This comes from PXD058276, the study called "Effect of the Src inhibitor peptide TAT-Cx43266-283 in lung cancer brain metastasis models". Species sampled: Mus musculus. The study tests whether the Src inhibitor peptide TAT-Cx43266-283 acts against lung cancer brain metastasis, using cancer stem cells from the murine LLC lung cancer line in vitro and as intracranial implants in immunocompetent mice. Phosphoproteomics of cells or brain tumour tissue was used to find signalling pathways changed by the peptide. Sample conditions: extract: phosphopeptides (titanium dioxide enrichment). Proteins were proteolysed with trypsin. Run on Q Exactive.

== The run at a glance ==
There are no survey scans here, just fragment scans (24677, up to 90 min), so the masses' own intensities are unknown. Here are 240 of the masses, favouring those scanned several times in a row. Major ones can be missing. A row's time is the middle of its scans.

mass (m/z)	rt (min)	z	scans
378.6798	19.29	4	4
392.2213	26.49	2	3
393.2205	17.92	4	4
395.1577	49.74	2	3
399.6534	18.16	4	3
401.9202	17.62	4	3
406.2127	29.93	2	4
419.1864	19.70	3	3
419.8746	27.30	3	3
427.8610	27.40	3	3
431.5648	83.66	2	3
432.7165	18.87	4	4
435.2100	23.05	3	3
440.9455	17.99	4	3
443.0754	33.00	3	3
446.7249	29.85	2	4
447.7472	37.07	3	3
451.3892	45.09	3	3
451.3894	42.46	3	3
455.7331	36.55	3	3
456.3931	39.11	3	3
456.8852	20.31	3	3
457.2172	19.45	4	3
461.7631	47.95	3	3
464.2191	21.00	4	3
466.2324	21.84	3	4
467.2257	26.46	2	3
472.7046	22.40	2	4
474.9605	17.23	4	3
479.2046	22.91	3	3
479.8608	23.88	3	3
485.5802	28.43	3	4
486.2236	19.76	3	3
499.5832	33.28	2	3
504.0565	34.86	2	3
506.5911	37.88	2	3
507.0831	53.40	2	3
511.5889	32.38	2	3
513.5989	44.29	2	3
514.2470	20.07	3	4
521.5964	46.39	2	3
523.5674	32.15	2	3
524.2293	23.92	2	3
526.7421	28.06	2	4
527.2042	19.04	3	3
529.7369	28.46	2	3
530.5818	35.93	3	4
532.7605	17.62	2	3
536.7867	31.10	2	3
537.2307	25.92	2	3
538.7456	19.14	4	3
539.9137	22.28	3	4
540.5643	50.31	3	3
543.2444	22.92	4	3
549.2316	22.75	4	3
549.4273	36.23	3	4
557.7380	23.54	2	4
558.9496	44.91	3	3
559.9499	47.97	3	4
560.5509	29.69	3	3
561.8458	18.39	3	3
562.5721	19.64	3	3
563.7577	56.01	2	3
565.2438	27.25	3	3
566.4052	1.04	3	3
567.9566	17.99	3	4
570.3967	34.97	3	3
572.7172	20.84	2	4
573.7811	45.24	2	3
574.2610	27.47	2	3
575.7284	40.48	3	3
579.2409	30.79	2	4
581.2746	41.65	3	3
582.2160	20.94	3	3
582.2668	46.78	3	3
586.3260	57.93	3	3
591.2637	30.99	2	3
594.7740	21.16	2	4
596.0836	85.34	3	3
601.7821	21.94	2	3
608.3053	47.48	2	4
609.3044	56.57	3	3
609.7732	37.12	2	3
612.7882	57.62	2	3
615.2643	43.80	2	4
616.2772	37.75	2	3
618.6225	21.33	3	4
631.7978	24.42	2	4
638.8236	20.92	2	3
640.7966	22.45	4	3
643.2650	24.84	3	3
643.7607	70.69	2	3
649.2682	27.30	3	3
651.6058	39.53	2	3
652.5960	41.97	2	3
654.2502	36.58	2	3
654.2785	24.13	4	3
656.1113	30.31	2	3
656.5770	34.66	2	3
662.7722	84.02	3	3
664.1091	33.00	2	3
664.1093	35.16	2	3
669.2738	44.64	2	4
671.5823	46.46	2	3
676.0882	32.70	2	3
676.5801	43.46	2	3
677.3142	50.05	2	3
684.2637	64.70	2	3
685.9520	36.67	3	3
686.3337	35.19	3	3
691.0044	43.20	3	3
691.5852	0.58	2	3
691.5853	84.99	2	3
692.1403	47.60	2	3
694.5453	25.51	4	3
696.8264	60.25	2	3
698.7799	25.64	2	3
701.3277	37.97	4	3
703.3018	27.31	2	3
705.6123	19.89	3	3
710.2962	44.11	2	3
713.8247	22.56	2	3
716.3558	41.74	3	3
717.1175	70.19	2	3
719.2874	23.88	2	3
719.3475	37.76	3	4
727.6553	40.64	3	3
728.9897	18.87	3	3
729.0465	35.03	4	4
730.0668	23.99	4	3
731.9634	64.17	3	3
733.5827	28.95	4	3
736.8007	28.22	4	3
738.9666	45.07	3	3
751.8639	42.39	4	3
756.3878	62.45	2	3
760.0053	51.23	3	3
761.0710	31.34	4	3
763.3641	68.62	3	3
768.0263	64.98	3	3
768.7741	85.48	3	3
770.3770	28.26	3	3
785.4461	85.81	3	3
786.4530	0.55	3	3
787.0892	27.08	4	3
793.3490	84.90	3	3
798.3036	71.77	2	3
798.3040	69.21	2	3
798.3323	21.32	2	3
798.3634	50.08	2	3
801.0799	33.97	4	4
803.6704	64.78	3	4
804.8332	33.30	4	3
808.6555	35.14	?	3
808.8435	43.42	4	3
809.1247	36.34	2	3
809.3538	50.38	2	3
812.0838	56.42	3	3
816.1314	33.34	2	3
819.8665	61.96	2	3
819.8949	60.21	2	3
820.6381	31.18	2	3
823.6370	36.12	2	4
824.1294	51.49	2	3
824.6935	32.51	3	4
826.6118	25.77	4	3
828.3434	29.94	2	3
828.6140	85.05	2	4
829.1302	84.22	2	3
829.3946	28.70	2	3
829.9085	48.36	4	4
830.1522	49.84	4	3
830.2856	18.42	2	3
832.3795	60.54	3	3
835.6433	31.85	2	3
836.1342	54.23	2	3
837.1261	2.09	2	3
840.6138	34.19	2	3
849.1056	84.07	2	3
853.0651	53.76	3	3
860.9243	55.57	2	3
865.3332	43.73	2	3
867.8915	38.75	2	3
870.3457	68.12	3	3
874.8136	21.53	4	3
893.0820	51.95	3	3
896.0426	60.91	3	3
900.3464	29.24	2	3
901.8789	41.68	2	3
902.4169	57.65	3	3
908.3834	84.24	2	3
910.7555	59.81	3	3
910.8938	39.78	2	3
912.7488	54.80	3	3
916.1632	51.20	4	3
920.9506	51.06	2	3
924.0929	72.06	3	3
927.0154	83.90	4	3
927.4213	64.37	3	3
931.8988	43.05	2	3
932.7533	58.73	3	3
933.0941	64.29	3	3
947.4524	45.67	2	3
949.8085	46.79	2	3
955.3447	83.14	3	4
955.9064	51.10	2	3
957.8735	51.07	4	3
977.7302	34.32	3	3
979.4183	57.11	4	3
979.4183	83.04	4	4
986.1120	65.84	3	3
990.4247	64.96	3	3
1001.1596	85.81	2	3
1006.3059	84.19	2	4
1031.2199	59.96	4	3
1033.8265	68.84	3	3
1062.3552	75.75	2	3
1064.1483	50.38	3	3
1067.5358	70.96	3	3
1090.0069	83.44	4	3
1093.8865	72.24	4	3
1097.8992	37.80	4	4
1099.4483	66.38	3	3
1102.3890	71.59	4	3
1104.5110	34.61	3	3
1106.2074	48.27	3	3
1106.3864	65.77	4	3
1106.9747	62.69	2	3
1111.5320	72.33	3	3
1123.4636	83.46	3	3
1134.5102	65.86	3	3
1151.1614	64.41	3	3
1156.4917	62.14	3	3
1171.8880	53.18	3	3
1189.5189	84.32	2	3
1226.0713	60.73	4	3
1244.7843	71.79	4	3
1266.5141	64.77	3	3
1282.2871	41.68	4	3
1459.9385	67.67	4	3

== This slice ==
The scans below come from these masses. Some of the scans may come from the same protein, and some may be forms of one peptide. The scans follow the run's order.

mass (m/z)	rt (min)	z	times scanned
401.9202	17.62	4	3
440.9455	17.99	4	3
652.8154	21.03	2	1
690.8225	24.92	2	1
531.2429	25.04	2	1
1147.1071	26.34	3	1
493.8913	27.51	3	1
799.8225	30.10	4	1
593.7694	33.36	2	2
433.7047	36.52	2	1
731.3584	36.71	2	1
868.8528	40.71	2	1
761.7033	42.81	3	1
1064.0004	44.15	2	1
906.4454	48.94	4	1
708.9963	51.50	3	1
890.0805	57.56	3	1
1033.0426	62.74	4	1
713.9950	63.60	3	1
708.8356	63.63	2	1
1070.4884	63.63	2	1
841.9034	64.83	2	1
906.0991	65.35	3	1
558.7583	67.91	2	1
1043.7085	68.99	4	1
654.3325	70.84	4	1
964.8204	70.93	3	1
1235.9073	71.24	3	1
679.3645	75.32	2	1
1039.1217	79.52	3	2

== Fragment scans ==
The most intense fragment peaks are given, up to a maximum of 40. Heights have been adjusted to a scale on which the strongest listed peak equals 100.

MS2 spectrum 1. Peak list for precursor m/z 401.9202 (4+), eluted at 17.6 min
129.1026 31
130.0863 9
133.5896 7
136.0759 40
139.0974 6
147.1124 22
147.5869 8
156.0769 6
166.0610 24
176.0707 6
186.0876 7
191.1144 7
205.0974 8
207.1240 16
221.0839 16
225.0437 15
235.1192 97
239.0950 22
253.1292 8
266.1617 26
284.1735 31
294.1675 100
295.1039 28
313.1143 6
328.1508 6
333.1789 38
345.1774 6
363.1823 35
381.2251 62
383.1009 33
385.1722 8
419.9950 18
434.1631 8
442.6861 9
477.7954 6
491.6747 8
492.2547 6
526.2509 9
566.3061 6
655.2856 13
Match: RHS[Phospho]YENDGGQPHK - 0.99
What each peak is:
129.1026 31 y1-H2O
130.0863 9 y1-NH3
133.5896 7 none
136.0759 40 imm Y
139.0974 6 none
147.1124 22 y1
147.5869 8 b2++
156.0769 6 none
166.0610 24 none
176.0707 6 none
186.0876 7 int(GQ)
191.1144 7 y3++
205.0974 8 none
207.1240 16 int(PH-CO)
221.0839 16 none
225.0437 15 none
235.1192 97 int(PH)
239.0950 22 none
253.1292 8 none
266.1617 26 y2-H2O
284.1735 31 y2
294.1675 100 b2
295.1039 28 none
313.1143 6 none
328.1508 6 b5-H3PO4++
333.1789 38 none
345.1774 6 none
363.1823 35 b3-H3PO4
381.2251 62 y3
383.1009 33 none
385.1722 8 b6-H3PO4++
419.9950 18 none
434.1631 8 b6++
442.6861 9 b7-H3PO4++
477.7954 6 none
491.6747 8 b7++
492.2547 6 y4-NH3
526.2509 9 b4-H3PO4
566.3061 6 y5
655.2856 13 b5-H3PO4

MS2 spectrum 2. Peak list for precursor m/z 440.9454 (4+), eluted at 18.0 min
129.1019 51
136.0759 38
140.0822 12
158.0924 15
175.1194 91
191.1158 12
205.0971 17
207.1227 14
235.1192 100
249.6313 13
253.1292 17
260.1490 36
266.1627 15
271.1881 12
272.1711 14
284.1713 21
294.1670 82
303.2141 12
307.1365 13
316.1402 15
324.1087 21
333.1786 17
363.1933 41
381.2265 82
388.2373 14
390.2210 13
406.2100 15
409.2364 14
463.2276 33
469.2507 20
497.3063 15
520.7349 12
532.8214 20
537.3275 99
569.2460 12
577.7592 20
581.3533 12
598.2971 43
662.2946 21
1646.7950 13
Compared with scan 1, this peptide measures about 156.10 Da heavier. The peaks in common include that scan's b2. Moved by the same mass: that scan's y1 to 303.21 (y2 here), y3 to 537.33 (y4 here).
Match: RHS[Phospho]YENDGGQPHKR - 0.75; alternatively RHSY[Phospho]ENDGGQPHKR - 0.15
Same sequence; the site is what is uncertain.
What each peak is for the first candidate:
129.1019 51 none
136.0759 38 imm Y
140.0822 12 none
158.0924 15 y1-NH3
175.1194 91 y1
191.1158 12 none
205.0971 17 none
207.1227 14 none
235.1192 100 none
249.6313 13 none
253.1292 17 none
260.1490 36 none
266.1627 15 none
271.1881 12 none
272.1711 14 none
284.1713 21 none
294.1670 82 b2
303.2141 12 y2
307.1365 13 none
316.1402 15 none
324.1087 21 none
333.1786 17 none
363.1933 41 b3-H3PO4
381.2265 82 none
388.2373 14 none
390.2210 13 y7++
406.2100 15 none
409.2364 14 none
463.2276 33 none
469.2507 20 none
497.3063 15 none
520.7349 12 none
532.8214 20 none
537.3275 99 y4
569.2460 12 none
577.7592 20 none
581.3533 12 none
598.2971 43 none
662.2946 21 none
1646.7950 13 none

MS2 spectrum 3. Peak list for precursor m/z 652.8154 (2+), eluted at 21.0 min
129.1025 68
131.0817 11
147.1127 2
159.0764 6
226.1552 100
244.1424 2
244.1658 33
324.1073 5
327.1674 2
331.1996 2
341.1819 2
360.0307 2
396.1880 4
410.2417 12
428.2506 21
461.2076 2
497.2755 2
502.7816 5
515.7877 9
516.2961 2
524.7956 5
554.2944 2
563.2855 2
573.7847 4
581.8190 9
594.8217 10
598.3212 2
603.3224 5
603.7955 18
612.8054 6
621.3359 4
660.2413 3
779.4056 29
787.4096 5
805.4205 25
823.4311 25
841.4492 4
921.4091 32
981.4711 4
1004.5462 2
Match: unknown

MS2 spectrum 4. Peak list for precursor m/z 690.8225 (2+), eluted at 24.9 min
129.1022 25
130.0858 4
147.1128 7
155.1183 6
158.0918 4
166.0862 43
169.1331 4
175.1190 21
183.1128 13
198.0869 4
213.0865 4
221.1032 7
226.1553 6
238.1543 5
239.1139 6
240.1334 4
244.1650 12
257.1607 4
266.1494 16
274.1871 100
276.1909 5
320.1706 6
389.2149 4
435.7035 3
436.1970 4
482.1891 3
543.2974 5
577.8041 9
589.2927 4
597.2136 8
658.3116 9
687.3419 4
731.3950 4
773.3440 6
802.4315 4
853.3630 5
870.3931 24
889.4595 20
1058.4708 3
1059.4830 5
Match: AGS[Phospho]PVSATEEKPK - 0.99
What each peak is:
129.1022 25 y1-H2O
130.0858 4 y1-NH3
147.1128 7 y1
155.1183 6 none
158.0918 4 none
166.0862 43 none
169.1331 4 none
175.1190 21 none
183.1128 13 none
198.0869 4 b3-H3PO4
213.0865 4 none
221.1032 7 none
226.1553 6 y2-H2O
238.1543 5 none
239.1139 6 none
240.1334 4 none
244.1650 12 y2
257.1607 4 none
266.1494 16 none
274.1871 100 none
276.1909 5 none
320.1706 6 none
389.2149 4 none
435.7035 3 none
436.1970 4 none
482.1891 3 none
543.2974 5 y10++
577.8041 9 y11-H3PO4++
589.2927 4 none
597.2136 8 none
658.3116 9 none
687.3419 4 none
731.3950 4 y6
773.3440 6 none
802.4315 4 y7
853.3630 5 none
870.3931 24 none
889.4595 20 y8
1058.4708 3 none
1059.4830 5 none

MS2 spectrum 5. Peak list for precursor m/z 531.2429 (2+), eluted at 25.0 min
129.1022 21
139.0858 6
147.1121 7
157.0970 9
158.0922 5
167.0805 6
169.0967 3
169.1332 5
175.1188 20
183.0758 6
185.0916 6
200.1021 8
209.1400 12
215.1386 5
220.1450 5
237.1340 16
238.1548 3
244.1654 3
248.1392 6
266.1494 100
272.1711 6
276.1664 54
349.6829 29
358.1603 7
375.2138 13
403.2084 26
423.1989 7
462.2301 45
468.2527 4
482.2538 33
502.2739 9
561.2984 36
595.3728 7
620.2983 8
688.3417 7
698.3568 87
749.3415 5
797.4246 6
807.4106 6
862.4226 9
Match: S[Phospho]PVHVGETR - 0.99
What each peak is:
129.1022 21 int(VG-CO)
139.0858 6 none
147.1121 7 none
157.0970 9 int(VG)
158.0922 5 y1-NH3
167.0805 6 b2-H3PO4
169.0967 3 none
169.1332 5 none
175.1188 20 y1
183.0758 6 none
185.0916 6 none
200.1021 8 none
209.1400 12 int(VH-CO)
215.1386 5 none
220.1450 5 none
237.1340 16 int(VH)
238.1548 3 none
244.1654 3 none
248.1392 6 none
266.1494 100 b3-H3PO4
272.1711 6 none
276.1664 54 y2
349.6829 29 y6++
358.1603 7 none
375.2138 13 none
403.2084 26 b4-H3PO4
423.1989 7 int(HVGE)
462.2301 45 y4
468.2527 4 none
482.2538 33 parent-H3PO4++
502.2739 9 b5-H3PO4
561.2984 36 y5
595.3728 7 none
620.2983 8 none
688.3417 7 b7-H3PO4
698.3568 87 y6
749.3415 5 none
797.4246 6 y7
807.4106 6 none
862.4226 9 none

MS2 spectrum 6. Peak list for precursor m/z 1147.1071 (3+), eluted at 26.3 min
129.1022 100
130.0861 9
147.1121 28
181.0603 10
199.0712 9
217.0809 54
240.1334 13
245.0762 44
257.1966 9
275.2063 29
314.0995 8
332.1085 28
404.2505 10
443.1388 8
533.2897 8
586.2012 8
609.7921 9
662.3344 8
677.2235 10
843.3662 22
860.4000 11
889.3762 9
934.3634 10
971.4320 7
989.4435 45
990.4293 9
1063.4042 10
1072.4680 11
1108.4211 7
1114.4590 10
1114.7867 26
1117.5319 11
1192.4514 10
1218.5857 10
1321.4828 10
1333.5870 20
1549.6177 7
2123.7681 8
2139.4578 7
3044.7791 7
Match: no confident match

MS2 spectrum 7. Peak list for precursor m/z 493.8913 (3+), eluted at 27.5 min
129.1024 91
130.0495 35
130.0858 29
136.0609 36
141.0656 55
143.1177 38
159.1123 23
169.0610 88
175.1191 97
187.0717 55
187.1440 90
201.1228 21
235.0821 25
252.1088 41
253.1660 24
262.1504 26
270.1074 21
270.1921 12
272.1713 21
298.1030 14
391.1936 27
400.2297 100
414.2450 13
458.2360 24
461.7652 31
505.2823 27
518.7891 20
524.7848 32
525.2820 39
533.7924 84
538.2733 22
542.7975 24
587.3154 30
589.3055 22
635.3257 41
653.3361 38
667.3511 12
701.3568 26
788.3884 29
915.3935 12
Match: EGEGSLRPSS[Phospho]PQR - 0.80; alternatively EGEGSLRPS[Phospho]SPQR - 0.15
Same sequence; the site is what is uncertain.
What each peak is for the first candidate:
129.1024 91 none
130.0495 35 none
130.0858 29 none
136.0609 36 none
141.0656 55 none
143.1177 38 none
159.1123 23 none
169.0610 88 b2-H2O
175.1191 97 y1
187.0717 55 b2
187.1440 90 none
201.1228 21 none
235.0821 25 none
252.1088 41 none
253.1660 24 none
262.1504 26 none
270.1074 21 none
270.1921 12 none
272.1713 21 none
298.1030 14 b3-H2O
391.1936 27 none
400.2297 100 y3
414.2450 13 int(GSLR)
458.2360 24 none
461.7652 31 y8-H3PO4++
505.2823 27 y9-H3PO4++
518.7891 20 none
524.7848 32 none
525.2820 39 none
533.7924 84 y10-H3PO4++
538.2733 22 none
542.7975 24 none
587.3154 30 none
589.3055 22 none
635.3257 41 none
653.3361 38 y6-H3PO4
667.3511 12 none
701.3568 26 none
788.3884 29 none
915.3935 12 none

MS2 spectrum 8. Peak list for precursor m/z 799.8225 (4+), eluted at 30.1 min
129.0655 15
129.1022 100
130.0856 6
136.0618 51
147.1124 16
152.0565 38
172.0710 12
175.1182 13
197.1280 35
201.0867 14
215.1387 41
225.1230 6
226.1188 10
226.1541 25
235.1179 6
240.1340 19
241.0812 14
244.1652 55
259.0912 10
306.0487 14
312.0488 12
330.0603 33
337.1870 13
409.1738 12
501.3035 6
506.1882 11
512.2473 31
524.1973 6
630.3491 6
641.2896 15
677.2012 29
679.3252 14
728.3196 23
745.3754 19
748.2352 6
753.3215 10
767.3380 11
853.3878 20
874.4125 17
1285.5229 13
Match: NKDQSEQETSDADQHVTSNAS[Phospho]DSESSYR as its M+1 isotope - 0.45; alternatively NKDQSEQETSDADQHVTS[Phospho]NASDSESSYR as its M+1 isotope - 0.10
Same sequence; the site is what is uncertain.
What each peak is for the first candidate:
129.0655 15 none
129.1022 100 none
130.0856 6 none
136.0618 51 none
147.1124 16 none
152.0565 38 none
172.0710 12 none
175.1182 13 y1
197.1280 35 none
201.0867 14 none
215.1387 41 none
225.1230 6 none
226.1188 10 b2-NH3
226.1541 25 none
235.1179 6 none
240.1340 19 none
241.0812 14 none
244.1652 55 none
259.0912 10 none
306.0487 14 none
312.0488 12 none
330.0603 33 none
337.1870 13 none
409.1738 12 none
501.3035 6 none
506.1882 11 none
512.2473 31 y4
524.1973 6 none
630.3491 6 none
641.2896 15 y5
677.2012 29 none
679.3252 14 none
728.3196 23 y6
745.3754 19 none
748.2352 6 none
753.3215 10 none
767.3380 11 none
853.3878 20 none
874.4125 17 none
1285.5229 13 y12-H3PO4

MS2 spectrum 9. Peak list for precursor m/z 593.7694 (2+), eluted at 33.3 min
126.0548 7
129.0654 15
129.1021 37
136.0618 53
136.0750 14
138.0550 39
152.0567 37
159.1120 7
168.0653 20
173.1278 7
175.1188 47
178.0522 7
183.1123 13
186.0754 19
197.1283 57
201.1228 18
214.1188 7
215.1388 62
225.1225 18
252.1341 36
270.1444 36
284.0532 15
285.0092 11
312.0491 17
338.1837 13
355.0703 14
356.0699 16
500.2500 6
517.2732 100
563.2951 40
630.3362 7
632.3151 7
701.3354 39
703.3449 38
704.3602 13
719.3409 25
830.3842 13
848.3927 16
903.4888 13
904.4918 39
Match: no reliable match

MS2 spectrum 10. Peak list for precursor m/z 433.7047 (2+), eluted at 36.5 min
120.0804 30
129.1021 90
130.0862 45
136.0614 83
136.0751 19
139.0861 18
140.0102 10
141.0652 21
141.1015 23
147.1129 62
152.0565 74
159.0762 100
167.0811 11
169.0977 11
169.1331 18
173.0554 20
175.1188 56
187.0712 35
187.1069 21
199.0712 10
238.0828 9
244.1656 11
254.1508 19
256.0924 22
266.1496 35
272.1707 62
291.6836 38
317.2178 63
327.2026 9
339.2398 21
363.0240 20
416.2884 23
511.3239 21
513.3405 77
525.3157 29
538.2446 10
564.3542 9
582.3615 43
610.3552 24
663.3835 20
Match: DAS[Phospho]PVGLK - 0.99
What each peak is:
120.0804 30 none
129.1021 90 y1-H2O
130.0862 45 y1-NH3
136.0614 83 none
136.0751 19 none
139.0861 18 none
140.0102 10 none
141.0652 21 none
141.1015 23 none
147.1129 62 y1
152.0565 74 none
159.0762 100 a2
167.0811 11 none
169.0977 11 none
169.1331 18 none
173.0554 20 none
175.1188 56 none
187.0712 35 b2
187.1069 21 none
199.0712 10 none
238.0828 9 none
244.1656 11 none
254.1508 19 int(PVG)
256.0924 22 b3-H3PO4
266.1496 35 none
272.1707 62 none
291.6836 38 y6-H3PO4++
317.2178 63 y3
327.2026 9 y7-H3PO4++
339.2398 21 none
363.0240 20 none
416.2884 23 y4
511.3239 21 none
513.3405 77 y5
525.3157 29 none
538.2446 10 none
564.3542 9 none
582.3615 43 y6-H3PO4
610.3552 24 none
663.3835 20 none

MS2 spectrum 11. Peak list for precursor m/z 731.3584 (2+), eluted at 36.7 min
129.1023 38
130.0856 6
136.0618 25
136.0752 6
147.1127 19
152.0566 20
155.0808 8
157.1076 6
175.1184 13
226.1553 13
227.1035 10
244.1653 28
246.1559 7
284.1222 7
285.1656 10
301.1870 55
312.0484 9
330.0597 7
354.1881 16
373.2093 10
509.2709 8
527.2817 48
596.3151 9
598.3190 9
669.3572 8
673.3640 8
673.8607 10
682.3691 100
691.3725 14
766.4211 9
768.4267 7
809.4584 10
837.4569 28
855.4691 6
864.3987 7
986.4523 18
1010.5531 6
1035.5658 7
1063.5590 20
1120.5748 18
Match: RQS[Phospho]LEVAAPEGPK - 0.99
What each peak is:
129.1023 38 y1-H2O
130.0856 6 y1-NH3
136.0618 25 none
136.0752 6 none
147.1127 19 y1
152.0566 20 none
155.0808 8 int(GP)
157.1076 6 none
175.1184 13 none
226.1553 13 y2-H2O
227.1035 10 int(PE)
244.1653 28 y2
246.1559 7 none
284.1222 7 int(PEG)
285.1656 10 b2
301.1870 55 y3
312.0484 9 none
330.0597 7 none
354.1881 16 b3-H3PO4
373.2093 10 none
509.2709 8 y5-H2O
527.2817 48 y5
596.3151 9 b5-H3PO4
598.3190 9 y6
669.3572 8 y7
673.3640 8 none
673.8607 10 none
682.3691 100 parent-H3PO4++
691.3725 14 none
766.4211 9 b7-H3PO4
768.4267 7 y8
809.4584 10 none
837.4569 28 b8-H3PO4
855.4691 6 none
864.3987 7 b7
986.4523 18 none
1010.5531 6 y10
1035.5658 7 none
1063.5590 20 b10-H3PO4
1120.5748 18 b11-H3PO4

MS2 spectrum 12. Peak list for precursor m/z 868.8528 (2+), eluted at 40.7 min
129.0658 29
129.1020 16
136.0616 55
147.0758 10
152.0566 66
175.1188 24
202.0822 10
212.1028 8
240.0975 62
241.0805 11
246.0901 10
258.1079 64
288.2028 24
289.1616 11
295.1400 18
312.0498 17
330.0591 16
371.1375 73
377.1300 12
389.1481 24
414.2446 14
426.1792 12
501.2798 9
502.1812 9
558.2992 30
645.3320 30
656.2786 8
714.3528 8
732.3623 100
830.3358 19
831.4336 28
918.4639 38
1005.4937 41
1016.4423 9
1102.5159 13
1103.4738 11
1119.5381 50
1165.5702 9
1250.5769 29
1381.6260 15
Match: EQMMNSSVSSGSGS[Phospho]LR - 0.90; alternatively EQMMNSSVSSGS[Phospho]GSLR - 0.05
Same sequence; the site is what is uncertain.
What each peak is for the first candidate:
129.0658 29 none
129.1020 16 none
136.0616 55 none
147.0758 10 none
152.0566 66 none
175.1188 24 y1
202.0822 10 int(NS)
212.1028 8 none
240.0975 62 b2-H2O
241.0805 11 b2-NH3
246.0901 10 int(MN)
258.1079 64 b2
288.2028 24 y2
289.1616 11 none
295.1400 18 none
312.0498 17 none
330.0591 16 none
371.1375 73 b3-H2O
377.1300 12 int(MMN)
389.1481 24 b3
414.2446 14 y4-H3PO4
426.1792 12 none
501.2798 9 y5-H3PO4
502.1812 9 b4-H2O
558.2992 30 y6-H3PO4
645.3320 30 y7-H3PO4
656.2786 8 y6
714.3528 8 none
732.3623 100 y8-H3PO4
830.3358 19 y8
831.4336 28 y9-H3PO4
918.4639 38 y10-H3PO4
1005.4937 41 y11-H3PO4
1016.4423 9 y10
1102.5159 13 none
1103.4738 11 y11
1119.5381 50 y12-H3PO4
1165.5702 9 none
1250.5769 29 y13-H3PO4
1381.6260 15 y14-H3PO4

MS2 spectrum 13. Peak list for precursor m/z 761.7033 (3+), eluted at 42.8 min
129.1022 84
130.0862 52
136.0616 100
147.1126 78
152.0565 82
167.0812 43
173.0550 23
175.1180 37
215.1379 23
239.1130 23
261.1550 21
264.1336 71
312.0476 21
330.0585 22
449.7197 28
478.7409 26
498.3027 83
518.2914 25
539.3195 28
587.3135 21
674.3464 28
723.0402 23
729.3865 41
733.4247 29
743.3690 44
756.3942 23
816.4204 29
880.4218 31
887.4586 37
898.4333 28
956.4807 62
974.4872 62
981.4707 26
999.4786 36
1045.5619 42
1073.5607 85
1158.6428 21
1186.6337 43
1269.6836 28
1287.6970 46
Match: RLIDSSGSASVLTHSSS[Phospho]GNSLK - 0.60; alternatively RLIDSSGSASVLTHSS[Phospho]SGNSLK - 0.30
Same sequence; the site is what is uncertain.
What each peak is for the first candidate:
129.1022 84 y1-H2O
130.0862 52 y1-NH3
136.0616 100 none
147.1126 78 y1
152.0565 82 none
167.0812 43 none
173.0550 23 none
175.1180 37 none
215.1379 23 int(LT)
239.1130 23 int(TH)
261.1550 21 none
264.1336 71 none
312.0476 21 none
330.0585 22 none
449.7197 28 y9-H3PO4++
478.7409 26 b10-H2O++
498.3027 83 b4
518.2914 25 y5
539.3195 28 none
587.3135 21 y6-H3PO4
674.3464 28 y7-H3PO4
723.0402 23 none
729.3865 41 b7
733.4247 29 none
743.3690 44 none
756.3942 23 b15++
816.4204 29 b8
880.4218 31 none
887.4586 37 b9
898.4333 28 y9-H3PO4
956.4807 62 b10-H2O
974.4872 62 b10
981.4707 26 none
999.4786 36 y10-H3PO4
1045.5619 42 a11
1073.5607 85 b11
1158.6428 21 a12
1186.6337 43 b12
1269.6836 28 b13-H2O
1287.6970 46 b13

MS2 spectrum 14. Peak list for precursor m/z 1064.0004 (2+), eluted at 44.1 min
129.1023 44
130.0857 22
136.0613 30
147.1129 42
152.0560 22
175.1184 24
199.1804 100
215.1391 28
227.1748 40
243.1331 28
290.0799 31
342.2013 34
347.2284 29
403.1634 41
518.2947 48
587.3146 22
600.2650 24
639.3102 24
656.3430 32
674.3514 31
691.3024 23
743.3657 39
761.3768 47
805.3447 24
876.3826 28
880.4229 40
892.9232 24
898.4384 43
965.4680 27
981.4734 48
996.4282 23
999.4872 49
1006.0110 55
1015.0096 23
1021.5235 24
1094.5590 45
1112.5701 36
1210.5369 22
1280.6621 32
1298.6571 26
Match: LIDSSGSASVLTHSSS[Phospho]GNSLK - 0.80; alternatively LIDSSGSASVLTHSS[Phospho]SGNSLK - 0.10; alternatively LIDSSGSASVLTHS[Phospho]SSGNSLK - 0.05
Same sequence; the site is what is uncertain.
What each peak is for the first candidate:
129.1023 44 y1-H2O
130.0857 22 y1-NH3
136.0613 30 none
147.1129 42 y1
152.0560 22 none
175.1184 24 none
199.1804 100 a2
215.1391 28 int(LT)
227.1748 40 b2
243.1331 28 none
290.0799 31 none
342.2013 34 b3
347.2284 29 y3
403.1634 41 none
518.2947 48 y5
587.3146 22 y6-H3PO4
600.2650 24 none
639.3102 24 none
656.3430 32 none
674.3514 31 y7-H3PO4
691.3024 23 none
743.3657 39 none
761.3768 47 y8-H3PO4
805.3447 24 b16++
876.3826 28 none
880.4229 40 none
892.9232 24 none
898.4384 43 y9-H3PO4
965.4680 27 none
981.4734 48 none
996.4282 23 y9
999.4872 49 y10-H3PO4
1006.0110 55 none
1015.0096 23 parent-H3PO4++
1021.5235 24 none
1094.5590 45 none
1112.5701 36 y11-H3PO4
1210.5369 22 y11
1280.6621 32 none
1298.6571 26 y13-H3PO4

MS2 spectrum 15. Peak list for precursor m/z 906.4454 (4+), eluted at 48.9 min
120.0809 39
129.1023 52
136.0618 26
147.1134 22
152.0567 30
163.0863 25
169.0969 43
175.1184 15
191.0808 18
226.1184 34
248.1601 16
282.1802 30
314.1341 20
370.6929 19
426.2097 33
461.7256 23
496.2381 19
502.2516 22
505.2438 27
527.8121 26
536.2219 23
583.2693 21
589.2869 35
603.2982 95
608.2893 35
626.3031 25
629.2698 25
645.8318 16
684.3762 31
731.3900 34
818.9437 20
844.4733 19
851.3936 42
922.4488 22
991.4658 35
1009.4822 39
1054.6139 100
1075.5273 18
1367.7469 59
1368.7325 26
Match: RHSGTSPQASPALLTEEGS[Phospho]PTAPTDPILKPEETK - 0.80; alternatively RHSGTSPQASPALLT[Phospho]EEGSPTAPTDPILKPEETK - 0.10
Same sequence; the site is what is uncertain.
What each peak is for the first candidate:
120.0809 39 none
129.1023 52 y1-H2O
136.0618 26 none
147.1134 22 y1
152.0567 30 none
163.0863 25 none
169.0969 43 int(PA)
175.1184 15 none
191.0808 18 none
226.1184 34 int(PQ)
248.1601 16 y2
282.1802 30 int(PAL)
314.1341 20 int(PTD)
370.6929 19 none
426.2097 33 b8++
461.7256 23 b9++
496.2381 19 b10-H2O++
502.2516 22 none
505.2438 27 b10++
527.8121 26 y9++
536.2219 23 none
583.2693 21 int(PTAPTD)
589.2869 35 b12++
603.2982 95 y5
608.2893 35 b6-H2O
626.3031 25 b6
629.2698 25 none
645.8318 16 b13++
684.3762 31 y12++
731.3900 34 y6
818.9437 20 y15++
844.4733 19 y7
851.3936 42 none
922.4488 22 b9
991.4658 35 b10-H2O
1009.4822 39 b10
1054.6139 100 y9
1075.5273 18 none
1367.7469 59 y12
1368.7325 26 none

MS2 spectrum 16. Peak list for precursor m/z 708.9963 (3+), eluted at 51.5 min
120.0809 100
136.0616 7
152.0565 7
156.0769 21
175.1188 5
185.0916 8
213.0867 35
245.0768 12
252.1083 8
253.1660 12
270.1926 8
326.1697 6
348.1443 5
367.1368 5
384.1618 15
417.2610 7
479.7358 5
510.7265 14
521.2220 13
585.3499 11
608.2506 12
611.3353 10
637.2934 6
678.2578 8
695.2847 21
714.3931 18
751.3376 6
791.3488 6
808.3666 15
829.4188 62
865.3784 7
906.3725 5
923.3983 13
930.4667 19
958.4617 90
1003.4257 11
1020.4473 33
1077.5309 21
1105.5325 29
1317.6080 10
Match: LRFPAEDEFPDLSSHNNH - 0.99
What each peak is:
120.0809 100 imm F
136.0616 7 none
152.0565 7 none
156.0769 21 y1
175.1188 5 none
185.0916 8 int(PD-CO)
213.0867 35 int(PD)
245.0768 12 int(ED)
252.1083 8 y2-H2O
253.1660 12 b2-NH3
270.1926 8 b2
326.1697 6 int(PDL)
348.1443 5 y6++
367.1368 5 y3-NH3
384.1618 15 y3
417.2610 7 b3
479.7358 5 b8++
510.7265 14 y9++
521.2220 13 y4
585.3499 11 b5
608.2506 12 y5
611.3353 10 none
637.2934 6 int(PDLSSH)
678.2578 8 y6-NH3
695.2847 21 y6
714.3931 18 b6
751.3376 6 none
791.3488 6 y7-NH3
808.3666 15 y7
829.4188 62 b7
865.3784 7 none
906.3725 5 y8-NH3
923.3983 13 y8
930.4667 19 a8
958.4617 90 b8
1003.4257 11 y9-NH3
1020.4473 33 y9
1077.5309 21 a9
1105.5325 29 b9
1317.6080 10 b11

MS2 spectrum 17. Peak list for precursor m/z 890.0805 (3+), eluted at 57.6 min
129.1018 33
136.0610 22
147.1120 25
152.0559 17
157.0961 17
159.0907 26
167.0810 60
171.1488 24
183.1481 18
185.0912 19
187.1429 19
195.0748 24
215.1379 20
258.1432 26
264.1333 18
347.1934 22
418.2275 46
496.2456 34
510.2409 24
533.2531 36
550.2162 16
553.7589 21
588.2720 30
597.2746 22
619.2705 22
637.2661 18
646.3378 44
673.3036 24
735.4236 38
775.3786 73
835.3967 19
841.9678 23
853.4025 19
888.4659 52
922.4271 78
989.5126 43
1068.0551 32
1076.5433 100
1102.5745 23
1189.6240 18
Match: VVSHDDSLS[Phospho]PSSSTLSTLELDAAEK - 0.90
What each peak is:
129.1018 33 y1-H2O
136.0610 22 none
147.1120 25 y1
152.0559 17 none
157.0961 17 int(PS-CO)
159.0907 26 none
167.0810 60 int(PS-H2O)
171.1488 24 a2
183.1481 18 none
185.0912 19 int(PS)
187.1429 19 int(TL-CO)
195.0748 24 none
215.1379 20 int(TL)
258.1432 26 y2-H2O
264.1333 18 none
347.1934 22 y3
418.2275 46 y4
496.2456 34 none
510.2409 24 b10-H3PO4++
533.2531 36 y5
550.2162 16 none
553.7589 21 b11-H3PO4++
588.2720 30 none
597.2746 22 b12-H3PO4++
619.2705 22 none
637.2661 18 none
646.3378 44 y6
673.3036 24 none
735.4236 38 none
775.3786 73 y7
835.3967 19 b8-H2O
841.9678 23 none
853.4025 19 b8
888.4659 52 y8
922.4271 78 b9-H3PO4
989.5126 43 y9
1068.0551 32 none
1076.5433 100 y10
1102.5745 23 none
1189.6240 18 y11

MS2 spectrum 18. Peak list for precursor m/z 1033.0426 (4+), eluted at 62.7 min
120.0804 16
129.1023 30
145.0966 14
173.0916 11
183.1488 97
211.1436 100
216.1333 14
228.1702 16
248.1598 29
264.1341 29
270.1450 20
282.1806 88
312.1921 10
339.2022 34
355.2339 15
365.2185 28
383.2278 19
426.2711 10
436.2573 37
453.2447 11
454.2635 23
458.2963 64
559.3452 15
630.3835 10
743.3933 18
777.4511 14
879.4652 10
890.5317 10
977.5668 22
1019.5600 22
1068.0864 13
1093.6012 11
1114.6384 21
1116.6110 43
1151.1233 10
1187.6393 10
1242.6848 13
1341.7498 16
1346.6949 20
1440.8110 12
Match: TAPLAPLQNGPSLASKPSS[Phospho]PPPPQQFVVQHSLFATPITK - 0.80; alternatively TAPLAPLQNGPSLAS[Phospho]KPSSPPPPQQFVVQHSLFATPITK - 0.05; alternatively TAPLAPLQNGPS[Phospho]LASKPSSPPPPQQFVVQHSLFATPITK - 0.05
Same sequence; the site is what is uncertain.
What each peak is for the first candidate:
120.0804 16 imm F
129.1023 30 y1-H2O
145.0966 14 a2
173.0916 11 b2
183.1488 97 int(PL-CO)
211.1436 100 int(PL)
216.1333 14 int(SK)
228.1702 16 none
248.1598 29 y2
264.1341 29 none
270.1450 20 b3
282.1806 88 int(APL)
312.1921 10 int(TPI)
339.2022 34 int(PLQ)
355.2339 15 a4
365.2185 28 b4-H2O
383.2278 19 b4
426.2711 10 a5
436.2573 37 b5-H2O
453.2447 11 int(PLQN)
454.2635 23 b5
458.2963 64 y4
559.3452 15 y5
630.3835 10 y6
743.3933 18 none
777.4511 14 y7
879.4652 10 none
890.5317 10 y8
977.5668 22 y9
1019.5600 22 y18++
1068.0864 13 y19++
1093.6012 11 none
1114.6384 21 none
1116.6110 43 y20++
1151.1233 10 y21-H3PO4++
1187.6393 10 none
1242.6848 13 y11
1341.7498 16 y12
1346.6949 20 none
1440.8110 12 y13

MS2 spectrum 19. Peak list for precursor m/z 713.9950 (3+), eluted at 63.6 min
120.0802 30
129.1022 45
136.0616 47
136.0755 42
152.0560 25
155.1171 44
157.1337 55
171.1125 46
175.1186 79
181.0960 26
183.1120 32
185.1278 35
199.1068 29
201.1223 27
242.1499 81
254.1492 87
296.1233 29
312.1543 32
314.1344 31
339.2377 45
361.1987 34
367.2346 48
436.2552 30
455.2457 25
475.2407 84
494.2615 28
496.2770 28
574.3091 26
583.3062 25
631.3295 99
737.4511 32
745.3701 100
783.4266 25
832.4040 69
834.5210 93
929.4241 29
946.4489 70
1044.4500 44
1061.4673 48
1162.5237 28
Match: ALS[Phospho]IESLSPTDNSNGVNWR - 0.70; alternatively ALSIESLS[Phospho]PTDNSNGVNWR - 0.20; alternatively ALSIES[Phospho]LSPTDNSNGVNWR - 0.05
Same sequence; the site is what is uncertain.
What each peak is for the first candidate:
120.0802 30 none
129.1022 45 none
136.0616 47 none
136.0755 42 none
152.0560 25 none
155.1171 44 none
157.1337 55 a2
171.1125 46 int(PT-CO)
175.1186 79 y1
181.0960 26 int(PT-H2O)
183.1120 32 int(SL-H2O)
185.1278 35 b2
199.1068 29 int(PT)
201.1223 27 int(SL)
242.1499 81 none
254.1492 87 b3-H3PO4
296.1233 29 int(PTD-H2O)
312.1543 32 none
314.1344 31 int(PTD)
339.2377 45 none
361.1987 34 y2
367.2346 48 b4-H3PO4
436.2552 30 none
455.2457 25 none
475.2407 84 y3
494.2615 28 none
496.2770 28 b5-H3PO4
574.3091 26 y4
583.3062 25 b6-H3PO4
631.3295 99 y5
737.4511 32 none
745.3701 100 y6
783.4266 25 b8-H3PO4
832.4040 69 y7
834.5210 93 none
929.4241 29 y8-NH3
946.4489 70 y8
1044.4500 44 y9-NH3
1061.4673 48 y9
1162.5237 28 y10

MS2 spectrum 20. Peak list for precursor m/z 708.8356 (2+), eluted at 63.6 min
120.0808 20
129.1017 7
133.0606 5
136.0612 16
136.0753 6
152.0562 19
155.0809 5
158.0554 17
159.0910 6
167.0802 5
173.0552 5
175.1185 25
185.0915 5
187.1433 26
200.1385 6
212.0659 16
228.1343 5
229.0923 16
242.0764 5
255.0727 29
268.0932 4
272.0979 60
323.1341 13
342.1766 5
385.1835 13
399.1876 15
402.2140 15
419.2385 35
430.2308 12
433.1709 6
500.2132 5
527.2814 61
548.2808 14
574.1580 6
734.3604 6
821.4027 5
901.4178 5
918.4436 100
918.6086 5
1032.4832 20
Match: [Carbamyl]-NNLNPSWEPFR - 0.90
What each peak is:
120.0808 20 imm F
129.1017 7 none
133.0606 5 none
136.0612 16 none
136.0753 6 none
152.0562 19 none
155.0809 5 none
158.0554 17 b1
159.0910 6 imm W
167.0802 5 int(PS-H2O)
173.0552 5 none
175.1185 25 y1
185.0915 5 int(PS)
187.1433 26 none
200.1385 6 int(NL-CO)
212.0659 16 none
228.1343 5 int(NL)
229.0923 16 none
242.0764 5 none
255.0727 29 b2-NH3
268.0932 4 none
272.0979 60 b2
323.1341 13 none
342.1766 5 int(NLN)
385.1835 13 b3
399.1876 15 none
402.2140 15 y3-NH3
419.2385 35 y3
430.2308 12 none
433.1709 6 none
500.2132 5 int(PSWE)
527.2814 61 none
548.2808 14 y4
574.1580 6 none
734.3604 6 y5
821.4027 5 none
901.4178 5 y7-NH3
918.4436 100 y7
918.6086 5 none
1032.4832 20 y8

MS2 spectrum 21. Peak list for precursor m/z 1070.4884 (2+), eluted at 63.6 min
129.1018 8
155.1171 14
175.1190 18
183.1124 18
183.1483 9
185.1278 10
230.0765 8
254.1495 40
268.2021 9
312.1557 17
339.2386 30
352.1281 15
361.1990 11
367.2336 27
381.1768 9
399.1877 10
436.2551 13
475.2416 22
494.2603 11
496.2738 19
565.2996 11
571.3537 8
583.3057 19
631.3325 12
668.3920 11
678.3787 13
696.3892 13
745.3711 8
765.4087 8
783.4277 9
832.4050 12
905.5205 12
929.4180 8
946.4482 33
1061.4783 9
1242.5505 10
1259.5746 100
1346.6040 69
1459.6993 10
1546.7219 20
Match: ALS[Phospho]IESLSPTDNSNGVNWR - 0.99
What each peak is:
129.1018 8 none
155.1171 14 none
175.1190 18 y1
183.1124 18 none
183.1483 9 none
185.1278 10 b2
230.0765 8 int(DN)
254.1495 40 b3-H3PO4
268.2021 9 none
312.1557 17 none
339.2386 30 none
352.1281 15 b3
361.1990 11 y2
367.2336 27 b4-H3PO4
381.1768 9 none
399.1877 10 none
436.2551 13 none
475.2416 22 y3
494.2603 11 none
496.2738 19 b5-H3PO4
565.2996 11 none
571.3537 8 none
583.3057 19 b6-H3PO4
631.3325 12 y5
668.3920 11 none
678.3787 13 none
696.3892 13 b7-H3PO4
745.3711 8 y6
765.4087 8 none
783.4277 9 b8-H3PO4
832.4050 12 y7
905.5205 12 none
929.4180 8 y8-NH3
946.4482 33 y8
1061.4783 9 y9
1242.5505 10 y11-NH3
1259.5746 100 y11
1346.6040 69 y12
1459.6993 10 y13
1546.7219 20 y14

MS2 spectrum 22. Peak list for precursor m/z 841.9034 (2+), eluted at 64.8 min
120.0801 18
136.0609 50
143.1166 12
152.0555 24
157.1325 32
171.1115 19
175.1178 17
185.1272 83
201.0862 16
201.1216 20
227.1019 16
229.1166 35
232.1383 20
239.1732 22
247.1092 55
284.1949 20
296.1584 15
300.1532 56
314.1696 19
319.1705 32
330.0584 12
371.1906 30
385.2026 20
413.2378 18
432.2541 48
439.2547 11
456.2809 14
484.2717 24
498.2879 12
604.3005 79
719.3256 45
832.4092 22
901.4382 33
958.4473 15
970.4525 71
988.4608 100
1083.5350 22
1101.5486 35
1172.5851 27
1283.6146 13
Match: LAVEALSS[Phospho]LDGDLSGR - 0.85; alternatively LAVEALS[Phospho]SLDGDLSGR - 0.15
Same sequence; the site is what is uncertain.
What each peak is for the first candidate:
120.0801 18 none
136.0609 50 none
143.1166 12 int(AV-CO)
152.0555 24 none
157.1325 32 a2
171.1115 19 int(AV)
175.1178 17 y1
185.1272 83 b2
201.0862 16 int(EA)
201.1216 20 int(LS)
227.1019 16 none
229.1166 35 int(VE)
232.1383 20 y2
239.1732 22 none
247.1092 55 none
284.1949 20 b3
296.1584 15 int(EAL-H2O)
300.1532 56 int(AVE)
314.1696 19 int(EAL)
319.1705 32 y3
330.0584 12 none
371.1906 30 int(AVEA)
385.2026 20 none
413.2378 18 b4
432.2541 48 y4
439.2547 11 none
456.2809 14 a5
484.2717 24 b5
498.2879 12 none
604.3005 79 y6
719.3256 45 y7
832.4092 22 y8
901.4382 33 y9-H3PO4
958.4473 15 none
970.4525 71 none
988.4608 100 y10-H3PO4
1083.5350 22 none
1101.5486 35 y11-H3PO4
1172.5851 27 y12-H3PO4
1283.6146 13 none

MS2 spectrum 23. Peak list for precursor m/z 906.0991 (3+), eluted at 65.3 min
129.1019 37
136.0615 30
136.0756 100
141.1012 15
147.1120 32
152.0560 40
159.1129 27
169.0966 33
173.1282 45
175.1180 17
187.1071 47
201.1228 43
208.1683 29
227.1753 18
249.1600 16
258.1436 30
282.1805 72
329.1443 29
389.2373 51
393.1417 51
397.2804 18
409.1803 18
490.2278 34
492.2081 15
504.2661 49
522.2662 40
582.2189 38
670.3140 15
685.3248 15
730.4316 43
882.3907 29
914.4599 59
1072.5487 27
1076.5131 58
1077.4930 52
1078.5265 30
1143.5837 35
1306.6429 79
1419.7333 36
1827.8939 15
Match: VSIYDNVPSSHLYAS[Phospho]TGDLLDLEK - 0.55; alternatively VSIYDNVPSSHLYAST[Phospho]GDLLDLEK - 0.30
Same sequence; the site is what is uncertain.
What each peak is for the first candidate:
129.1019 37 y1-H2O
136.0615 30 none
136.0756 100 imm Y
141.1012 15 none
147.1120 32 y1
152.0560 40 none
159.1129 27 a2
169.0966 33 b2-H2O
173.1282 45 int(SI-CO)
175.1180 17 none
187.1071 47 b2
201.1228 43 int(SI)
208.1683 29 none
227.1753 18 int(LL)
249.1600 16 none
258.1436 30 y2-H2O
282.1805 72 b3-H2O
329.1443 29 int(DNV)
389.2373 51 y3
393.1417 51 int(YDN)
397.2804 18 none
409.1803 18 int(PSSH)
490.2278 34 none
492.2081 15 int(YDNV)
504.2661 49 y4
522.2662 40 int(PSSHL)
582.2189 38 none
670.3140 15 none
685.3248 15 int(PSSHLY)
730.4316 43 y6
882.3907 29 none
914.4599 59 y17-H3PO4++
1072.5487 27 y10-H3PO4
1076.5131 58 none
1077.4930 52 none
1078.5265 30 y20-H3PO4++
1143.5837 35 y11-H3PO4
1306.6429 79 y12-H3PO4
1419.7333 36 y13-H3PO4
1827.8939 15 y17-H3PO4

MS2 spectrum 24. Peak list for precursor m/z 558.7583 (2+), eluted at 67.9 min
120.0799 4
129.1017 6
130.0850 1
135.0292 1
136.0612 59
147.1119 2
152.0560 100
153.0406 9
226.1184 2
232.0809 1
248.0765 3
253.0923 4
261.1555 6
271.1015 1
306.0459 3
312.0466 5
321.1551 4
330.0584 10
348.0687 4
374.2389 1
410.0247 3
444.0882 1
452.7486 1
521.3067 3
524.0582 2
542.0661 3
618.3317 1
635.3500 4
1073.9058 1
Match: T[Phospho]QATNFINK - 0.85; alternatively TQAT[Phospho]NFINK - 0.05
Same sequence; the site is what is uncertain.
What each peak is for the first candidate:
120.0799 4 imm F
129.1017 6 y1-H2O
130.0850 1 y1-NH3
135.0292 1 none
136.0612 59 none
147.1119 2 y1
152.0560 100 none
153.0406 9 none
226.1184 2 none
232.0809 1 none
248.0765 3 none
253.0923 4 none
261.1555 6 y2
271.1015 1 none
306.0459 3 none
312.0466 5 none
321.1551 4 none
330.0584 10 none
348.0687 4 none
374.2389 1 y3
410.0247 3 none
444.0882 1 none
452.7486 1 none
521.3067 3 y4
524.0582 2 none
542.0661 3 none
618.3317 1 none
635.3500 4 y5
1073.9058 1 none

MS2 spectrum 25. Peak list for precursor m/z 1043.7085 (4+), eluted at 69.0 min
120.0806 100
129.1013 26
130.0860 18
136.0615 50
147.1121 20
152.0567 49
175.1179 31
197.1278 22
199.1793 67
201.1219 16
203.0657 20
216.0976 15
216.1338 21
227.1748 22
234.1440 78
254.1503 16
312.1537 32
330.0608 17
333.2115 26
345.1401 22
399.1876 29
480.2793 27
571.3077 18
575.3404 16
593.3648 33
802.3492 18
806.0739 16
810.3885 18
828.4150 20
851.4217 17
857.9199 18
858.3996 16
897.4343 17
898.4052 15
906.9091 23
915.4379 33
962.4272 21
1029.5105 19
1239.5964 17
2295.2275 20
Match: LLSQEAADSPVDSGQGSFETLEPLS[Phospho]ERDS[Phospho]DEEIFVSK - 0.40; alternatively LLSQEAADSPVDS[Phospho]GQGSFETLEPLSERDS[Phospho]DEEIFVSK - 0.10; alternatively LLSQEAADSPVDSGQGS[Phospho]FETLEPLSERDS[Phospho]DEEIFVSK - 0.10; alternatively LLSQEAADSPVDS[Phospho]GQGSFETLEPLS[Phospho]ERDSDEEIFVSK - 0.05
Same sequence; the site is what is uncertain.
What each peak is for the first candidate:
120.0806 100 imm F
129.1013 26 y1-H2O
130.0860 18 y1-NH3
136.0615 50 none
147.1121 20 y1
152.0567 49 none
175.1179 31 none
197.1278 22 int(PV)
199.1793 67 a2
201.1219 16 int(LS)
203.0657 20 int(DS)
216.0976 15 int(SQ)
216.1338 21 y2-H2O
227.1748 22 b2
234.1440 78 y2
254.1503 16 none
312.1537 32 int(PVD)
330.0608 17 none
333.2115 26 y3
345.1401 22 int(SQE)
399.1876 29 int(DSPV)
480.2793 27 y4
571.3077 18 b5
575.3404 16 none
593.3648 33 y5
802.3492 18 none
806.0739 16 none
810.3885 18 b8-H2O
828.4150 20 b8
851.4217 17 none
857.9199 18 none
858.3996 16 none
897.4343 17 b9-H2O
898.4052 15 b9-NH3
906.9091 23 y15-H3PO4++
915.4379 33 b9
962.4272 21 none
1029.5105 19 none
1239.5964 17 none
2295.2275 20 none

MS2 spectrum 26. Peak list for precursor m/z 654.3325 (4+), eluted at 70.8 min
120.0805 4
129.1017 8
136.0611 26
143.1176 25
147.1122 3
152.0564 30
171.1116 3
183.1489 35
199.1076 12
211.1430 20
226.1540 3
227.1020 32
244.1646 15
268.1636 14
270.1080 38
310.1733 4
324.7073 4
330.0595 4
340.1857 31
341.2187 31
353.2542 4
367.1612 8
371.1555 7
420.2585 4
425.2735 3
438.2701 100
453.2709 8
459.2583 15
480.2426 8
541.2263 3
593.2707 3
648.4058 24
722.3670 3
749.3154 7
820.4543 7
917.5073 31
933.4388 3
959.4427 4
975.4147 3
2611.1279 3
Match: GIPLPTGDTS[Phospho]PEPELLPGDPLPPPK - 0.75; alternatively GIPLPTGDT[Phospho]SPEPELLPGDPLPPPK - 0.10; alternatively GIPLPT[Phospho]GDTSPEPELLPGDPLPPPK - 0.05
Same sequence; the site is what is uncertain.
What each peak is for the first candidate:
120.0805 4 none
129.1017 8 y1-H2O
136.0611 26 none
143.1176 25 a2
147.1122 3 y1
152.0564 30 none
171.1116 3 b2
183.1489 35 int(IP-CO)
199.1076 12 int(PT)
211.1430 20 int(IP)
226.1540 3 y2-H2O
227.1020 32 int(PE)
244.1646 15 y2
268.1636 14 b3
270.1080 38 int(PGD)
310.1733 4 none
324.7073 4 y6++
330.0595 4 none
340.1857 31 int(PEL)
341.2187 31 y3
353.2542 4 none
367.1612 8 int(PGDP)
371.1555 7 int(PTGD)
420.2585 4 y4-H2O
425.2735 3 none
438.2701 100 y4
453.2709 8 int(PELL)
459.2583 15 y9++
480.2426 8 int(PGDPL)
541.2263 3 none
593.2707 3 none
648.4058 24 y6
722.3670 3 none
749.3154 7 none
820.4543 7 y8
917.5073 31 y9
933.4388 3 none
959.4427 4 none
975.4147 3 none
2611.1279 3 none

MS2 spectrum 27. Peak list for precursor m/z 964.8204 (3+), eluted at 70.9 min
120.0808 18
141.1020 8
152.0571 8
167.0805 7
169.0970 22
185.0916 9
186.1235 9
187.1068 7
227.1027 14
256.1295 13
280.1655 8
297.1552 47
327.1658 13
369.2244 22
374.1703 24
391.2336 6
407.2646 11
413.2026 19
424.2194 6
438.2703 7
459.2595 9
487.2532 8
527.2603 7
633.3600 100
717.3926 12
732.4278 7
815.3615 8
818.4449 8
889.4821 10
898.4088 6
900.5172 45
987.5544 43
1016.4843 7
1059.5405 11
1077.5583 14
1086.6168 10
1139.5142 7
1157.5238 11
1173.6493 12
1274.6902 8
Match: VSAS[Phospho]PPPVTASTPAQFTSVSPAVPEFLK - 0.85; alternatively VS[Phospho]ASPPPVTASTPAQFTSVSPAVPEFLK - 0.10
Same sequence; the site is what is uncertain.
What each peak is for the first candidate:
120.0808 18 imm F
141.1020 8 none
152.0571 8 none
167.0805 7 int(SP-H2O)
169.0970 22 b2-H2O
185.0916 9 int(SP)
186.1235 9 none
187.1068 7 b2
227.1027 14 int(PE)
256.1295 13 int(SPA)
280.1655 8 none
297.1552 47 int(PAQ)
327.1658 13 b4-H3PO4
369.2244 22 none
374.1703 24 int(PEF)
391.2336 6 int(PPPV)
407.2646 11 y3
413.2026 19 none
424.2194 6 b5-H3PO4
438.2703 7 none
459.2595 9 none
487.2532 8 int(PEFL)
527.2603 7 none
633.3600 100 y5
717.3926 12 b8-H3PO4
732.4278 7 y6
815.3615 8 b8
818.4449 8 b9-H3PO4
889.4821 10 b10-H3PO4
898.4088 6 b9-H2O
900.5172 45 y8
987.5544 43 y9
1016.4843 7 none
1059.5405 11 none
1077.5583 14 b12-H3PO4
1086.6168 10 y10
1139.5142 7 none
1157.5238 11 b12-H2O
1173.6493 12 y11
1274.6902 8 y12

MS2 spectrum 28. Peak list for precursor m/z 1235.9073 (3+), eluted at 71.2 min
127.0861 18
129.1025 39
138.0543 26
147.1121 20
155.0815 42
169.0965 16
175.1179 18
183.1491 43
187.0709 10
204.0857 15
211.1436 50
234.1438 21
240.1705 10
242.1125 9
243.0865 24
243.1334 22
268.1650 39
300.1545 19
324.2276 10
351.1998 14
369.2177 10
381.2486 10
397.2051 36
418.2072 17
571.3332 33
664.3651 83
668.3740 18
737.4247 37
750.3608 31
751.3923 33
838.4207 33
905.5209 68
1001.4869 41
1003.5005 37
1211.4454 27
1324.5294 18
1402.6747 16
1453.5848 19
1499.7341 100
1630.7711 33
Match: KLDDQS[Phospho]EDEALELEGPLIMPGSGSIYSSPGLYSK - 0.90
What each peak is:
127.0861 18 int(GP-CO)
129.1025 39 y1-H2O
138.0543 26 none
147.1121 20 y1
155.0815 42 int(GP)
169.0965 16 none
175.1179 18 none
183.1491 43 int(PL-CO)
187.0709 10 int(EG)
204.0857 15 none
211.1436 50 int(PL)
234.1438 21 y2
240.1705 10 none
242.1125 9 int(PGS)
243.0865 24 none
243.1334 22 int(LE)
268.1650 39 int(GPL)
300.1545 19 int(LEG)
324.2276 10 int(PLI)
351.1998 14 none
369.2177 10 none
381.2486 10 int(GPLI)
397.2051 36 y3
418.2072 17 none
571.3332 33 none
664.3651 83 y6
668.3740 18 none
737.4247 37 none
750.3608 31 y15++
751.3923 33 y7
838.4207 33 y8
905.5209 68 none
1001.4869 41 y9
1003.5005 37 none
1211.4454 27 b10
1324.5294 18 b11
1402.6747 16 y14
1453.5848 19 b12
1499.7341 100 y15
1630.7711 33 y16

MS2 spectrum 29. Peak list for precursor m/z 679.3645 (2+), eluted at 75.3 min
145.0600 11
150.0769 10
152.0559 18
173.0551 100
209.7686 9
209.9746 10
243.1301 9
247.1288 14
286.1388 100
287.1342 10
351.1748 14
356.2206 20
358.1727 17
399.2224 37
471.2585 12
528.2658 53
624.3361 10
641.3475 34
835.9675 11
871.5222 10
Match: unknown

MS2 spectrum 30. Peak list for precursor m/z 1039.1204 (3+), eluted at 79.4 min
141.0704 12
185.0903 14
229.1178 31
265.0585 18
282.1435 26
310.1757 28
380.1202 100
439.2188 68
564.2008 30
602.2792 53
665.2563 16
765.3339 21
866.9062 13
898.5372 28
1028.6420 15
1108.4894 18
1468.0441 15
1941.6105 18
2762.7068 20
Match: [Gln->pyro-Glu]-QVVEYYASQGIS[Phospho]PGAPRPSTPAMTPSPS[Phospho]P - 0.50; alternatively [Gln->pyro-Glu]-QVVEYYASQGISPGAPRPST[Phospho]PAMTPSPS[Phospho]P - 0.15; alternatively [Gln->pyro-Glu]-QVVEYYASQGISPGAPRPSTPAMT[Phospho]PSPS[Phospho]P - 0.10; alternatively [Gln->pyro-Glu]-QVVEYYASQGISPGAPRPS[Phospho]TPAMTPSPS[Phospho]P - 0.10
Same sequence; the site is what is uncertain.
What each peak is for the first candidate:
141.0704 12 none
185.0903 14 y2-H3PO4
229.1178 31 int(VE)
265.0585 18 y2-H2O
282.1435 26 y3-H3PO4
310.1757 28 b3
380.1202 100 y3
439.2188 68 b4
564.2008 30 y5
602.2792 53 b5
665.2563 16 y6
765.3339 21 b6
866.9062 13 none
898.5372 28 none
1028.6420 15 none
1108.4894 18 b10
1468.0441 15 none
1941.6105 18 none
2762.7068 20 none

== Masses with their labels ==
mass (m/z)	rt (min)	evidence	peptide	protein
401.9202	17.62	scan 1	RHS[Phospho]YENDGGQPHK	Ncbp1
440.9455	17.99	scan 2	RHS[Phospho]YENDGGQPHKR (site uncertain)	Ncbp1
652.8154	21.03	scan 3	unassigned	-
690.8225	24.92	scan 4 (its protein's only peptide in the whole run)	AGS[Phospho]PVSATEEKPK	Zfpm1 (rests on one peptide)
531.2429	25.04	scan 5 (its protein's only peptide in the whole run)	S[Phospho]PVHVGETR	Trim24 (rests on one peptide)
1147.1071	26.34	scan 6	unassigned	-
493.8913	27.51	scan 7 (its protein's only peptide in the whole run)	EGEGSLRPSS[Phospho]PQR (site uncertain)	Ddx59 (rests on one peptide)
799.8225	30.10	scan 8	NKDQSEQETSDADQHVTSNAS[Phospho]DSESSYR as its M+1 isotope (only a guess)	Dlg1 (or a close relative), if the peptide is right
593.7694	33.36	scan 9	unassigned	-
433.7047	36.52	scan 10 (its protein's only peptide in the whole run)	DAS[Phospho]PVGLK	Cacng4 (rests on one peptide)
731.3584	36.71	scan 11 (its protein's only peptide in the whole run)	RQS[Phospho]LEVAAPEGPK	Epsti1 (rests on one peptide)
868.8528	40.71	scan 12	EQMMNSSVSSGSGS[Phospho]LR (site uncertain)	Dlg1 (or a close relative)
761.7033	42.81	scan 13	RLIDSSGSASVLTHSSS[Phospho]GNSLK (site uncertain)	Osbpl9
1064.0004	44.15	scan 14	LIDSSGSASVLTHSSS[Phospho]GNSLK (site uncertain)	Osbpl9
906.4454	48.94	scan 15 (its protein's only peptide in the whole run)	RHSGTSPQASPALLTEEGS[Phospho]PTAPTDPILKPEETK (site uncertain)	Lmtk2 (rests on one peptide)
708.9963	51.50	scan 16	LRFPAEDEFPDLSSHNNH	Ckb
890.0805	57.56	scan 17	VVSHDDSLS[Phospho]PSSSTLSTLELDAAEK	Mrtfb
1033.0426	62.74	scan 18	TAPLAPLQNGPSLASKPSS[Phospho]PPPPQQFVVQHSLFATPITK (site uncertain)	Mrtfb
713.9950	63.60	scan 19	ALS[Phospho]IESLSPTDNSNGVNWR (site uncertain)	Stard13
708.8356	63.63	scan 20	[Carbamyl]-NNLNPSWEPFR	Cpne6
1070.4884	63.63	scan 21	ALS[Phospho]IESLSPTDNSNGVNWR	Stard13
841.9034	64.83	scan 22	LAVEALSS[Phospho]LDGDLSGR (site uncertain)	Ckb
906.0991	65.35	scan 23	VSIYDNVPSSHLYAS[Phospho]TGDLLDLEK (site uncertain)	Stard13
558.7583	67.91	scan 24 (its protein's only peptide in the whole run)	T[Phospho]QATNFINK (site uncertain)	Scgb1b30 (rests on one peptide)
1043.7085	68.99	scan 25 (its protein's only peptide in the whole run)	LLSQEAADSPVDSGQGSFETLEPLS[Phospho]ERDS[Phospho]DEEIFVSK (only a guess)	Clspn, if the peptide is right (rests on one peptide)
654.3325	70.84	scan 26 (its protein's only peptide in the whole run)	GIPLPTGDTS[Phospho]PEPELLPGDPLPPPK (site uncertain)	Eif3g (rests on one peptide)
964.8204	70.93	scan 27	VSAS[Phospho]PPPVTASTPAQFTSVSPAVPEFLK (site uncertain)	Mrtfb
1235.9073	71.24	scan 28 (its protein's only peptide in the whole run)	KLDDQS[Phospho]EDEALELEGPLIMPGSGSIYSSPGLYSK	Fermt2 (rests on one peptide)
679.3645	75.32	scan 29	unassigned	-
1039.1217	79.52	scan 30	[Gln->pyro-Glu]-QVVEYYASQGIS[Phospho]PGAPRPSTPAMTPSPS[Phospho]P (site uncertain)	Cpne6

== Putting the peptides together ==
- Scans 1 and 2: 2 peptides of Nuclear cap-binding protein subunit 1 (Ncbp1, Q3UYV9). These scans cover residues 5-18 of its 790 residues.
- Scans 13 and 14: 2 peptides of Oxysterol-binding protein-related protein 9 (Osbpl9, A2A8Z1). These scans cover residues 310-331 of its 736 residues.
- Scans 16 and 22: 2 peptides of Creatine kinase B-type (Ckb, Q04447). These scans cover residues 12-29 and 157-172 of its 381 residues.
- Scans 17, 18 and 27: 3 peptides of Myocardin-related transcription factor B (Mrtfb, P59759). These scans cover residues 206-233, 529-553 and 821-859 of its 1080 residues.
- Scans 19, 21 and 23: 2 peptides of StAR-related lipid transfer protein 13 (Stard13, Q923Q2). These scans cover residues 409-427 and 456-479 of its 1113 residues.
- Scans 20 and 30: 2 peptides of Copine-6 (Cpne6, Q9Z140). These scans cover residues 198-208 and 529-557 of its 557 residues.